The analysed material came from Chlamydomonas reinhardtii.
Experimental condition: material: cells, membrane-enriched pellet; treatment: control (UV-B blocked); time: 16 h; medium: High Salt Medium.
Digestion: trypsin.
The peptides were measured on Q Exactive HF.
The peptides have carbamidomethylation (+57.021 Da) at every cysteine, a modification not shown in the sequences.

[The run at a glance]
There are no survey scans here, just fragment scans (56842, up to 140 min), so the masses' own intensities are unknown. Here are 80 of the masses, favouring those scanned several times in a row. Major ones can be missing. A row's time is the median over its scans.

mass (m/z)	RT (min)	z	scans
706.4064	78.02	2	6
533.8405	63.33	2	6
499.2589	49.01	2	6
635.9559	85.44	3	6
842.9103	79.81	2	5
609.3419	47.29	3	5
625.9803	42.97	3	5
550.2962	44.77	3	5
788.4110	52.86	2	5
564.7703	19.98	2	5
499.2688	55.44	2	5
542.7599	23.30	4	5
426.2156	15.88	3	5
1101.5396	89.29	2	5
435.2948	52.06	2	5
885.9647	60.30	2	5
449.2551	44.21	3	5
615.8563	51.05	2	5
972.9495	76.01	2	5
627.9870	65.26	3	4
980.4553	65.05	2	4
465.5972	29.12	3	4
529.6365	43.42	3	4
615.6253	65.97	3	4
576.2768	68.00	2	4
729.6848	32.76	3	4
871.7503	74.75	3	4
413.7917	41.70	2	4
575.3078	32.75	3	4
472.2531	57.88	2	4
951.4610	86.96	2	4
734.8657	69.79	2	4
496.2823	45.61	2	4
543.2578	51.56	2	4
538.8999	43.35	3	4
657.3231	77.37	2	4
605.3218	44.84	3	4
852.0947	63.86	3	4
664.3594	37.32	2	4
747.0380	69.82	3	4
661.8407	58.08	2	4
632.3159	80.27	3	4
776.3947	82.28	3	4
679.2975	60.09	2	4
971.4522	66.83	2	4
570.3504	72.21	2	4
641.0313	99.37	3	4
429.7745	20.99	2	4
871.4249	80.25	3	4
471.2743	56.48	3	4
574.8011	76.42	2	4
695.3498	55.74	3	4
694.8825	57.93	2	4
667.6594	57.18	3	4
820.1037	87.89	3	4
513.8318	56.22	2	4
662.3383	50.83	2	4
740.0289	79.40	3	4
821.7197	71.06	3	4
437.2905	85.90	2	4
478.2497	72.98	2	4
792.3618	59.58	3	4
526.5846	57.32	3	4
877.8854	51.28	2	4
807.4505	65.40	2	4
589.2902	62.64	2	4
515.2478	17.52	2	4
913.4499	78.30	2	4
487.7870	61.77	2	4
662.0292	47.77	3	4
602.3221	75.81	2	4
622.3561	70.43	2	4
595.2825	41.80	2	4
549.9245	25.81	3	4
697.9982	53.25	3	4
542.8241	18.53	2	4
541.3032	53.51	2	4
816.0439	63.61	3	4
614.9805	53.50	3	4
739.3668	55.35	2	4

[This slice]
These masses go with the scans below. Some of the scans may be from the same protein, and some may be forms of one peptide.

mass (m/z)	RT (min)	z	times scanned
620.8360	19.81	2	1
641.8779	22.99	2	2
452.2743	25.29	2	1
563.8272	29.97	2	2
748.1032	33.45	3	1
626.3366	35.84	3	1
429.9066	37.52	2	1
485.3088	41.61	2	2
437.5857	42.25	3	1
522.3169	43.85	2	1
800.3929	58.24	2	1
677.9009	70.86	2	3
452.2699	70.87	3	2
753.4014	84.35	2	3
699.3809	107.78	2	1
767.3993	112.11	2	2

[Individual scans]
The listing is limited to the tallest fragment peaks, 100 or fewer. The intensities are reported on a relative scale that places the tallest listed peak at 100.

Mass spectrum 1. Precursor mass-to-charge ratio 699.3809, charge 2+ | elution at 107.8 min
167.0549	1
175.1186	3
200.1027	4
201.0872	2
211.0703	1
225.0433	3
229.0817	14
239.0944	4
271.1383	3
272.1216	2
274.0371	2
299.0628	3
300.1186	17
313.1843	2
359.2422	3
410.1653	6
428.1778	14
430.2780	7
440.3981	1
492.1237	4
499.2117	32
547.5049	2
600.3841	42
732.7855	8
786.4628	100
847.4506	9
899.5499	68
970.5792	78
Fragment assignments: y1 at 175.12 | AQ internal at 200.10 | a2 at 201.09 | b2-18 at 211.07 | b2 at 229.08 | AAQ internal at 271.14 | a3 at 272.12 | b3 at 300.12 | y3 at 359.24 | b4-18 at 410.17 | b4 at 428.18 | y4 at 430.28 | b5 at 499.21 | y6 at 600.38 | y7 at 786.46 | y8 at 899.55 | y9 at 970.58
Leading candidate: [Formyl]-EAAQALWGLAALR 85%; alternatively something else 15%
From: Uncharacterized protein (CHLRE_09g415550v5, A8J4Z4)

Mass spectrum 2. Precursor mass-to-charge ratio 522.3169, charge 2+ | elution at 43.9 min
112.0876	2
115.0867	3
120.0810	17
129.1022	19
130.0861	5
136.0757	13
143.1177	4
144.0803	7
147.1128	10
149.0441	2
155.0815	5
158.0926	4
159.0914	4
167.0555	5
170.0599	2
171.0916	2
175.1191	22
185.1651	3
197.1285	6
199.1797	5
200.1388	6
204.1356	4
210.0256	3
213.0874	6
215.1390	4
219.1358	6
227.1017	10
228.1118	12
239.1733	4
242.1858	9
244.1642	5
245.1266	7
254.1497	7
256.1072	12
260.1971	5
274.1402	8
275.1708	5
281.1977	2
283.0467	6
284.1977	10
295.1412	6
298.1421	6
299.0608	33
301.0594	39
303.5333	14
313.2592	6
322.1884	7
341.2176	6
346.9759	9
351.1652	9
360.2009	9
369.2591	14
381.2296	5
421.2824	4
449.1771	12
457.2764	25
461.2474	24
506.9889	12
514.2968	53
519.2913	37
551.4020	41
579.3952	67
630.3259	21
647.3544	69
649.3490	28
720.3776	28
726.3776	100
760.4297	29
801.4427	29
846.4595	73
Fragment assignments: imm(F) at 120.08 | y1-18 at 129.10 | y1-17 at 130.09 | y1 at 147.11 | y2 at 204.14 | y3 at 275.17 | b3 at 284.20 | y5 at 519.29 | y7-17 at 630.33 | y7 at 647.35 | y8 at 760.43
Leading candidate: LAVLGAPFAGK 99%
From: Central pair complex 1 (CPC1, Q6J4H1)

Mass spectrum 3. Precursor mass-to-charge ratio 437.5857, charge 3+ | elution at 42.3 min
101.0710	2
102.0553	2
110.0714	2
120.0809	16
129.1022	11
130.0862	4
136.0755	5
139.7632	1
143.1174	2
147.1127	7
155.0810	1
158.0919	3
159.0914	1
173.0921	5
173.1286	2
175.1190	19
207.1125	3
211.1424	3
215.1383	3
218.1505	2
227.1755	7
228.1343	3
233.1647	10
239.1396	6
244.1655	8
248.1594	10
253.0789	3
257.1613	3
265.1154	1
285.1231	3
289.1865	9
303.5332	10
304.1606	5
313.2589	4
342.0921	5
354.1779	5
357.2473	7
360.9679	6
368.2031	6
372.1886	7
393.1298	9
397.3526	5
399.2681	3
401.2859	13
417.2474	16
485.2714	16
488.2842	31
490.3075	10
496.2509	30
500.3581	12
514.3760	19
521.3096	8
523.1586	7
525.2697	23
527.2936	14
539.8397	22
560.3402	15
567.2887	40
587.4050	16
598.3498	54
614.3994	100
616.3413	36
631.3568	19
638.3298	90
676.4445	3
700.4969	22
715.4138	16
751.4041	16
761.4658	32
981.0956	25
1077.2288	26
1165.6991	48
Fragment assignments: y1-18 at 129.10 | y1-17 at 130.09 | y1 at 147.11 | y2 at 248.16 | b4 at 496.25 | y6 at 560.34 | b5 at 567.29 | b6 at 638.33 | b7 at 751.40
Leading candidate: [Formyl]-RVPDAALAGALTK 85%; alternatively something else 15%
From: Uncharacterized protein (CHLRE_09g415550v5, A8J4Z4)

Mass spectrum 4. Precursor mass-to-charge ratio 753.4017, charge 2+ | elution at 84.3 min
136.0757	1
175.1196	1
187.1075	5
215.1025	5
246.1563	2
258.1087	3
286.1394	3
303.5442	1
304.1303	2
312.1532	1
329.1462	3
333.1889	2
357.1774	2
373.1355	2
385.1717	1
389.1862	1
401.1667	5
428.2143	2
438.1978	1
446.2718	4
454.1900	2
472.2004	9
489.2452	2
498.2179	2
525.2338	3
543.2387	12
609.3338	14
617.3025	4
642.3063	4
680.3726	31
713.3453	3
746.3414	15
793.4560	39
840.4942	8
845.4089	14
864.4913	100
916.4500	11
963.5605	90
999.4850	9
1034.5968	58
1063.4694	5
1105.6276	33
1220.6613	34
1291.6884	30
Fragment assignments: imm(Y) at 136.08 | y1 at 175.12 | a2 at 187.11 | b2 at 215.10 | ADA internal at 258.11 | b3 at 286.14 | ADAA internal at 329.15 | y3 at 333.19 | VADA internal at 357.18 | b4 at 401.17 | y4 at 446.27 | b5-18 at 454.19 | b5 at 472.20 | b6-18 at 525.23 | b6 at 543.24 | y5 at 609.33 | b7 at 642.31 | y6 at 680.37 | b8 at 713.35 | y7 at 793.46 | y8 at 864.49 | y9 at 963.56 | y10 at 1034.60 | y11 at 1105.63 | y12 at 1220.66 | y13 at 1291.69
Leading candidate: DVADAAVALAYLGTR 99%
From: Uncharacterized protein (CHLRE_09g415550v5, A8J4Z4)

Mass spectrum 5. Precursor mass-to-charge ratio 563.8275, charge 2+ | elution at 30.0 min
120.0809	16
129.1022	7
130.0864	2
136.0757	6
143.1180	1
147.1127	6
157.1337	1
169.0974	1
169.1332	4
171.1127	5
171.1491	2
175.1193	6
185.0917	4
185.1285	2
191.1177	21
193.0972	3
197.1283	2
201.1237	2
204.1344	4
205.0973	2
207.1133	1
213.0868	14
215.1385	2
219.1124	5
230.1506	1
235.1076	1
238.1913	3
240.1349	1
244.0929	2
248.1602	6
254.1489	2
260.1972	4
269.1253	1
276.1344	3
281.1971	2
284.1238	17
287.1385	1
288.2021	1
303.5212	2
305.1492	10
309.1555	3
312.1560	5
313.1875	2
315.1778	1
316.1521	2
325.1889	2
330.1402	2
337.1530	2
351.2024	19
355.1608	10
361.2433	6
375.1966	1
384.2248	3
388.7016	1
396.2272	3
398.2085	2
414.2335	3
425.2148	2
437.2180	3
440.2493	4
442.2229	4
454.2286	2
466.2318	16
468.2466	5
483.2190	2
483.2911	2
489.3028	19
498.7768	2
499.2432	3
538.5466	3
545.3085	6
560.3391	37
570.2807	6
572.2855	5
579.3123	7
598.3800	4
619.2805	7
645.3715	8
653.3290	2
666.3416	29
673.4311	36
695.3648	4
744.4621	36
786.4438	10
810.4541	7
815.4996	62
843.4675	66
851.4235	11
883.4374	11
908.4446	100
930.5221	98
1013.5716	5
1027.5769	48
Compared with scan 3, this peptide measures about 184.09 Da lighter. The peaks in common include that scan's y1, y2 and y6. Shifted by that mass: that scan's b4 to 312.16 (b3 here), b6 to 454.23 (b5 here).
Fragment assignments: y1-18 at 129.10 | y1-17 at 130.09 | y1 at 147.11 | AL-28 internal at 157.13 | a2 at 169.13 | PD-28 internal at 185.09 | AL internal at 185.13 | b2 at 197.13 | PD internal at 213.09 | LT internal at 215.14 | y2-18 at 230.15 | y2 at 248.16 | PDA internal at 284.12 | b3 at 312.16 | ALAG internal at 313.19 | PDAA internal at 355.16 | y3 at 361.24 | b5 at 454.23 | PDAAL internal at 468.25 | y5 at 489.30 | y6 at 560.34 | y7 at 673.43 | b8 at 695.36 | y8 at 744.46 | y9 at 815.50 | y10 at 930.52 | y11 at 1027.58
Leading candidate: VPDAALAGALTK 99%
From: Uncharacterized protein (CHLRE_09g415550v5, A8J4Z4)

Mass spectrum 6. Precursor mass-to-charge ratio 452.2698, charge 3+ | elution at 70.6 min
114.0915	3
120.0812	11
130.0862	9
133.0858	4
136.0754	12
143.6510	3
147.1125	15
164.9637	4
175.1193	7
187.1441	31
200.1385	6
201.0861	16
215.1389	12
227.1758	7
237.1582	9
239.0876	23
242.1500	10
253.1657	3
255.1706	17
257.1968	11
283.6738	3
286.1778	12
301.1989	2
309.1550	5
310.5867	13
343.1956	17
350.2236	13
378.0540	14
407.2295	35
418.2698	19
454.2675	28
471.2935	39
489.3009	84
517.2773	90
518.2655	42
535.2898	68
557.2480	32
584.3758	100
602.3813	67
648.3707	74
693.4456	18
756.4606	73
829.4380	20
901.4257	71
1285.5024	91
Fragment assignments: y1-17 at 130.09 | y1 at 147.11 | a2 at 187.14 | b2 at 215.14 | LAG internal at 242.15 | b3 at 286.18 | LAAS internal at 343.20 | y7^2+ at 350.22 | y4 at 418.27 | y5-18 at 471.29 | y5 at 489.30 | y6-18 at 584.38 | y6 at 602.38 | y8 at 756.46
Leading candidate: TLAELAGPLAASLK 99%
From: Uncharacterized protein (CHLRE_09g415550v5, A8J4Z4)

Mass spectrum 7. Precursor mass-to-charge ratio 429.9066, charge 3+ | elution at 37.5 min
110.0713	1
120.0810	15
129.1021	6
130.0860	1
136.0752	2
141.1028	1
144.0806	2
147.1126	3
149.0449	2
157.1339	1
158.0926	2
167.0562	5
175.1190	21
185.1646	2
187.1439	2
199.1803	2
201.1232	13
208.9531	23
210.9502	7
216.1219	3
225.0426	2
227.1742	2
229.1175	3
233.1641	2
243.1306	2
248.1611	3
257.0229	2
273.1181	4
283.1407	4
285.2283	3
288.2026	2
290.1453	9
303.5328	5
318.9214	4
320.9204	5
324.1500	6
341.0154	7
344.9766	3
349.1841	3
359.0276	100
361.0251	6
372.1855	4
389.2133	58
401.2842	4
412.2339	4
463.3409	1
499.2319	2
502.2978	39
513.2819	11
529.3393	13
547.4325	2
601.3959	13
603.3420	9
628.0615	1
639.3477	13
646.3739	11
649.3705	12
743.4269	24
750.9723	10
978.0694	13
Fragment assignments: imm(F) at 120.08 | y1-17 at 158.09 | y1 at 175.12 | a2 at 201.12 | b2 at 229.12 | y2-17 at 273.12 | PAN internal at 283.14 | y2 at 290.15 | y3-17 at 372.19 | y3 at 389.21 | y4 at 502.30 | b6 at 639.35 | y5 at 649.37
Leading candidate: DIKPANFLVDR 99%
From: Protein kinase domain-containing protein (CHLRE_08g384900v5, A0A2K3DIA9)

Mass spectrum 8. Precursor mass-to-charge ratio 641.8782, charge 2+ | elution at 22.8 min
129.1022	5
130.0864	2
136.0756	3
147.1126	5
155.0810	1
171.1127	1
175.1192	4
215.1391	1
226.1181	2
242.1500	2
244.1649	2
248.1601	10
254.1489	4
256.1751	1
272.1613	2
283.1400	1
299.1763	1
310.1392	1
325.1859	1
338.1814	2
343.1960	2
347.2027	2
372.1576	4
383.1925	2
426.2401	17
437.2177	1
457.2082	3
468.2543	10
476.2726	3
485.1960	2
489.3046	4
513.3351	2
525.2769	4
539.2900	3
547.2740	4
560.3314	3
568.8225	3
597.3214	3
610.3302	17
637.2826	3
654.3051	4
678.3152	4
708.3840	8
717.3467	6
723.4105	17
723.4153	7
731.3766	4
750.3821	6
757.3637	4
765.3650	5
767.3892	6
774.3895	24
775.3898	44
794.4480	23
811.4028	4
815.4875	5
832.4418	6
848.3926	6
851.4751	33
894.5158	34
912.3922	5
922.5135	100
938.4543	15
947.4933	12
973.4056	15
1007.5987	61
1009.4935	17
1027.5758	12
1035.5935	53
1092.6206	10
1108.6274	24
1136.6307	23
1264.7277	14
Relative to scan 3, this peptide measures about 27.99 Da lighter. The peaks in common include scan 3's y1, y2 and y6. Moved by the same mass: that scan's b4 to 468.25, b5 to 539.29, b6 to 610.33, b7 to 723.42.
Fragment assignments: y1-18 at 129.10 | y1-17 at 130.09 | y1 at 147.11 | LT internal at 215.14 | LAG internal at 242.15 | y2 at 248.16 | b2 at 256.18 | y6-17^2+ at 272.16 | GALT internal at 343.20 | VPDA internal at 383.19 | b9^2+ at 426.24 | b4 at 468.25 | y5 at 489.30 | b5 at 539.29 | y6 at 560.33 | b12^2+ at 568.82 | b6 at 610.33 | b7 at 723.42 | b8 at 794.45 | y9 at 815.49 | b9 at 851.48 | a10 at 894.52 | b10 at 922.51 | a11 at 1007.60 | y11 at 1027.58 | b11 at 1035.59 | y12-18 at 1108.63 | b12 at 1136.63
Leading candidate: RVPDAALAGALTK 99%
From: Uncharacterized protein (CHLRE_09g415550v5, A8J4Z4)

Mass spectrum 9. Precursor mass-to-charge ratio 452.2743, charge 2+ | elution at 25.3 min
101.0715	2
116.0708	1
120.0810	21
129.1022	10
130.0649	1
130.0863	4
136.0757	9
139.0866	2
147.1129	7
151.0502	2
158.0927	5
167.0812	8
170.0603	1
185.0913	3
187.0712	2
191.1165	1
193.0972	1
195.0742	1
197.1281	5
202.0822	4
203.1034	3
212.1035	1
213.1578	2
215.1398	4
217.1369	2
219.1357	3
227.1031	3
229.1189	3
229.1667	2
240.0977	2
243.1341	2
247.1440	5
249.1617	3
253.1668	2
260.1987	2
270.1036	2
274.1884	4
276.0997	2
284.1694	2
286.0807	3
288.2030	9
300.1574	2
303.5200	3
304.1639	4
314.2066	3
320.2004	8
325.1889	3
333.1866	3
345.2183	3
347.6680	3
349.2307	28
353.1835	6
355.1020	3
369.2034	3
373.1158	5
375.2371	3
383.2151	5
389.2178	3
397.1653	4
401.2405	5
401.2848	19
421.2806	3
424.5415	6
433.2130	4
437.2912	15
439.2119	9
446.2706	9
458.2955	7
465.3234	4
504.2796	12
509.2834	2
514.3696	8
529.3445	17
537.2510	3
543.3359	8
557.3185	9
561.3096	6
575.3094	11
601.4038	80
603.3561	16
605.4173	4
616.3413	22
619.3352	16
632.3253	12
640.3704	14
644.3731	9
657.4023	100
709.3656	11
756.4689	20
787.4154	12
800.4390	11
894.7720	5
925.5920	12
Fragment assignments: imm(Q) at 101.07 | imm(F) at 120.08 | y1-17 at 158.09 | b2 at 247.14 | y2 at 288.20 | y3 at 401.28 | y4 at 529.34 | b5 at 616.34 | y5-17 at 640.37 | y5 at 657.40 | y6 at 756.47
Leading candidate: FVQQLLR 99%
From: Uncharacterized protein (CHLRE_17g722800v5, A8J6H8)

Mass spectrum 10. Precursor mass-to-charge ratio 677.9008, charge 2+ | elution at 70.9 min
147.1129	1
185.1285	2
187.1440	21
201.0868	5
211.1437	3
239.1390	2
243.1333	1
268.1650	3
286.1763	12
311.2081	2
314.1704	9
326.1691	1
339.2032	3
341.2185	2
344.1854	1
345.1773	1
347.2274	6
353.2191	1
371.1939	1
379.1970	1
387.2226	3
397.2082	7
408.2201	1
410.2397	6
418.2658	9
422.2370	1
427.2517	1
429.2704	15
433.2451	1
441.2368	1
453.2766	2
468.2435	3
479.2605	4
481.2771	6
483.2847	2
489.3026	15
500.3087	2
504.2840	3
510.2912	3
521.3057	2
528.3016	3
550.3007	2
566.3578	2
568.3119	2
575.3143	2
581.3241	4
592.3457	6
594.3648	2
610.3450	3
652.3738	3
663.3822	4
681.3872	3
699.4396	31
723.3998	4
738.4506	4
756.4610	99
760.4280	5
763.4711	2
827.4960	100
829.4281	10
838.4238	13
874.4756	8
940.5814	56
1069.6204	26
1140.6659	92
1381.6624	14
Same neutral mass as scan 6, at another charge and at about the same time. The peaks in common include scan 6's b3, y1, y4, y5 and y8.
Fragment assignments: y1 at 147.11 | LA internal at 185.13 | a2 at 187.14 | AE internal at 201.09 | PL internal at 211.14 | EL internal at 243.13 | b3-18 at 268.17 | b3 at 286.18 | LAE internal at 314.17 | LAGP internal at 339.20 | y7-18^2+ at 341.22 | y3 at 347.23 | PLAA internal at 353.22 | ELAG internal at 371.19 | b4-18 at 397.21 | y4 at 418.27 | LAEL internal at 427.25 | y5 at 489.30 | a5 at 500.31 | b5-18 at 510.29 | b5 at 528.30 | b6-18 at 581.32 | y7 at 699.44 | y8-18 at 738.45 | y8 at 756.46 | y9 at 827.50 | y10 at 940.58 | y11 at 1069.62 | y12 at 1140.67
Leading candidate: TLAELAGPLAASLK 99%
From: Uncharacterized protein (CHLRE_09g415550v5, A8J4Z4)

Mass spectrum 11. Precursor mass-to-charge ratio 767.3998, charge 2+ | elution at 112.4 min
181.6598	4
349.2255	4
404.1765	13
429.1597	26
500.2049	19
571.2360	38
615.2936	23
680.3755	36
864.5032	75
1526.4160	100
Fragment assignments: b4 at 429.16 | b5 at 500.20 | b6 at 571.24 | y6 at 680.38 | y8 at 864.50
Leading candidate: [Formyl]-DVADAAVALAYLGTR 40%; alternatively something else 60%
From: Uncharacterized protein (CHLRE_09g415550v5, A8J4Z4), if the peptide is right

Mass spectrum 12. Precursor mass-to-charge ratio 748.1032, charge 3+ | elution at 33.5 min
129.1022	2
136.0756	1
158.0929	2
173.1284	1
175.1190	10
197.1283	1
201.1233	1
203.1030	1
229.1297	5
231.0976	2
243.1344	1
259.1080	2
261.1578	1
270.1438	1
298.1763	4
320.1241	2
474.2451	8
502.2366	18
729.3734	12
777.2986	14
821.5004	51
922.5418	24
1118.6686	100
Fragment assignments: y1-18 at 129.10 | a2 at 158.09 | VT-28 internal at 173.13 | VP internal at 197.13 | VT internal at 201.12 | b5-17^2+ at 270.14 | PVT internal at 298.18 | y8 at 821.50 | y9 at 922.54 | y11 at 1118.67
Leading candidate: ANLKEPLATSVPVTPLGRPGPK 60%; alternatively something else 40%
From: Thioredoxin domain-containing protein (CHLRE_05g243050v5, A0A2K3DSC9), if the peptide is right

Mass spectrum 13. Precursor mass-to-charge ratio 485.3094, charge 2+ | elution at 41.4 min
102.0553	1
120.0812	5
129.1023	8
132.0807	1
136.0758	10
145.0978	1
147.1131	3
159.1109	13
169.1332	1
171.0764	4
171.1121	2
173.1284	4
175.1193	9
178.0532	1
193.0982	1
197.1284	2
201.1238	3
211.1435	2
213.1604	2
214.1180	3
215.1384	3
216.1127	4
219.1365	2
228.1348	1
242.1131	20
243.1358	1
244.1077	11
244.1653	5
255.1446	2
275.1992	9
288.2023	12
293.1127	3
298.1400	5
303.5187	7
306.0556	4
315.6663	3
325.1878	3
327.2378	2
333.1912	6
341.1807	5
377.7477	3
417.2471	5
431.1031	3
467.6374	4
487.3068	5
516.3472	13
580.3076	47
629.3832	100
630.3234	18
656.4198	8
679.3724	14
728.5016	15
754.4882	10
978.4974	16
Fragment assignments: y1-18 at 129.10 | y1 at 147.11 | b2 at 171.08 | a3 at 214.12 | b3 at 242.11 | b4 at 341.18 | y5 at 516.35 | y7 at 728.50
Leading candidate: [Formyl]-AAAVLGAIKK 40%; alternatively something else 60%
From: Uncharacterized protein (CHLRE_09g415550v5, A8J4Z4), if the peptide is right

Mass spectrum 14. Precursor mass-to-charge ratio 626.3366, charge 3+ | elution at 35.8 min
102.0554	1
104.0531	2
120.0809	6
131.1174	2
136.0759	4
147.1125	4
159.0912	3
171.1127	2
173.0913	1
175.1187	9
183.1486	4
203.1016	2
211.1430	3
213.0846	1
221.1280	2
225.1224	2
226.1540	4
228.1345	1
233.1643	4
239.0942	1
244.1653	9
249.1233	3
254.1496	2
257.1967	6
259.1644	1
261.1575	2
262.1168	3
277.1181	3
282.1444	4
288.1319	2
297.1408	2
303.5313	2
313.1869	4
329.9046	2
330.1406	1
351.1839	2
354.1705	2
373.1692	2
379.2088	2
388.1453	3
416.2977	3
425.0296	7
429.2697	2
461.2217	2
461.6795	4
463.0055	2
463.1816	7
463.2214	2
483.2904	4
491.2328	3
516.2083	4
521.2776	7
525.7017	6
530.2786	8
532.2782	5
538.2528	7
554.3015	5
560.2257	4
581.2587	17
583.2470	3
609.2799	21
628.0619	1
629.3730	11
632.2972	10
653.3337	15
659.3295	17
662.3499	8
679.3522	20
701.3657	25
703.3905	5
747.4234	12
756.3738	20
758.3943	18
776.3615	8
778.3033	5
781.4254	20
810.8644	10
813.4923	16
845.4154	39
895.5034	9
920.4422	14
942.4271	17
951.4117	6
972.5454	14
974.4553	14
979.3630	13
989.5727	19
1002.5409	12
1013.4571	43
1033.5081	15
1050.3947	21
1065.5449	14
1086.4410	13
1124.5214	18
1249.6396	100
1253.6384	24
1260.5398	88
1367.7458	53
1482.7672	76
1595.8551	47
Fragment assignments: y1 at 147.11 | y2-18 at 226.15 | y2 at 244.17 | a3 at 254.15 | b3 at 282.14 | y6^2+ at 351.18 | y4 at 491.23 | b10^2+ at 532.28 | y6 at 701.37 | y12 at 1367.75 | y13 at 1482.77 | y14 at 1595.86
Leading candidate: [Gln->pyro-Glu]-QAVLDGKRPDIPLSCPK 99%
From: Protein kinase domain-containing protein (CHLRE_08g384900v5, A0A2K3DIA9)

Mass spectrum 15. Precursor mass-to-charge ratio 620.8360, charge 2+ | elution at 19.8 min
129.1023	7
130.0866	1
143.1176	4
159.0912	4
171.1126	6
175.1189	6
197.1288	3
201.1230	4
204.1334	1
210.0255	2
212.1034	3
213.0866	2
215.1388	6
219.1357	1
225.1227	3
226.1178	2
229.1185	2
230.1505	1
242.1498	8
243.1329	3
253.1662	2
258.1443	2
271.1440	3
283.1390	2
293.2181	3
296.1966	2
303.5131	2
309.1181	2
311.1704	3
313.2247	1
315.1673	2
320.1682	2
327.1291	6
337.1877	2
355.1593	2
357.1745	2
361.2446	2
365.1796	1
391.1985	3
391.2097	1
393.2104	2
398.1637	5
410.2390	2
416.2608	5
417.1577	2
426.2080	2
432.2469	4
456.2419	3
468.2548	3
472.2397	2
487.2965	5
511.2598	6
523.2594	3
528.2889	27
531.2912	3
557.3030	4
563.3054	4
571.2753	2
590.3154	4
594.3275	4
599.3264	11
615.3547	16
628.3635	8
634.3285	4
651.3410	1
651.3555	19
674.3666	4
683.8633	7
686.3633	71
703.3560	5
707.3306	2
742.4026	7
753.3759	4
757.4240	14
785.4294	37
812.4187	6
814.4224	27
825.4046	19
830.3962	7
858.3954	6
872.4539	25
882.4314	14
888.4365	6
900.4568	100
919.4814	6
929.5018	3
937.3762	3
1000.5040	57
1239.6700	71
Fragment assignments: a2 at 143.12 | b2 at 171.11 | y1 at 175.12 | APG internal at 226.12 | b3 at 242.15 | VSA internal at 258.14 | PGQ internal at 283.14 | y8^2+ at 393.21 | b5 at 456.24 | y5-17 at 511.26 | y5 at 528.29 | y6 at 599.33 | y7 at 686.36 | y8 at 785.43 | y9-18 at 882.43 | y9 at 900.46
Leading candidate: GLAVDVSAPGQAR 99%
From: Chlorophyll b reductase (CHLRE_14g608800v5, A0A2K3CX48)

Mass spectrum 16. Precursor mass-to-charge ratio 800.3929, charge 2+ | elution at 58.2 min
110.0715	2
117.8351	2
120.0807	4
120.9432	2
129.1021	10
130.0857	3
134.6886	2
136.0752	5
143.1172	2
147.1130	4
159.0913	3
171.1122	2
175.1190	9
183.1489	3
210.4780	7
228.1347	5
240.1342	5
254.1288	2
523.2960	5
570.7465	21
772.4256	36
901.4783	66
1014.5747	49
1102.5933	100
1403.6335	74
Fragment assignments: none
Leading candidate: unidentified

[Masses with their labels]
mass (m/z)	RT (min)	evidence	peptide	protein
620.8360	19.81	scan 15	GLAVDVSAPGQAR	Chlorophyll b reductase (A0A2K3CX48)
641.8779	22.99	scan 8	RVPDAALAGALTK	Uncharacterized protein (A8J4Z4)
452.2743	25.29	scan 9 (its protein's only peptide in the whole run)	FVQQLLR	Uncharacterized protein (A8J6H8) (rests on one peptide)
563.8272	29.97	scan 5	VPDAALAGALTK	Uncharacterized protein (A8J4Z4)
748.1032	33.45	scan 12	ANLKEPLATSVPVTPLGRPGPK (uncertain)	Thioredoxin domain-containing protein (A0A2K3DSC9), if the peptide is right
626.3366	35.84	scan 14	[Gln->pyro-Glu]-QAVLDGKRPDIPLSCPK	Protein kinase domain-containing protein (A0A2K3DIA9)
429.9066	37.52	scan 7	DIKPANFLVDR	Protein kinase domain-containing protein (A0A2K3DIA9)
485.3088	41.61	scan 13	[Formyl]-AAAVLGAIKK (only a guess)	Uncharacterized protein (A8J4Z4), if the peptide is right
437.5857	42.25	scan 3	[Formyl]-RVPDAALAGALTK	Uncharacterized protein (A8J4Z4)
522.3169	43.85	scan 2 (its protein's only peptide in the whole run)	LAVLGAPFAGK	CPC1 (rests on one peptide)
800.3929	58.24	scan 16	unassigned	-
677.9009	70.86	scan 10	TLAELAGPLAASLK	Uncharacterized protein (A8J4Z4)
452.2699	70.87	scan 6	TLAELAGPLAASLK	Uncharacterized protein (A8J4Z4)
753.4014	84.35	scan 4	DVADAAVALAYLGTR	Uncharacterized protein (A8J4Z4)
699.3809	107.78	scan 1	[Formyl]-EAAQALWGLAALR	Uncharacterized protein (A8J4Z4)
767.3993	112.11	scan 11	[Formyl]-DVADAAVALAYLGTR (only a guess)	Uncharacterized protein (A8J4Z4), if the peptide is right

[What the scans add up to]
- Scans 1, 3, 4, 5, 6, 8 and 10: 5 peptides of Uncharacterized protein (CHLRE_09g415550v5, A8J4Z4). These scans cover residues 63-77, 117-130 and 210-235 of its 494 residues. Scans 11 and 13 may belong here too.
- Scans 7 and 14: 2 peptides of Protein kinase domain-containing protein (CHLRE_08g384900v5, A0A2K3DIA9). These scans cover residues 170-180 and 250-266 of its 300 residues.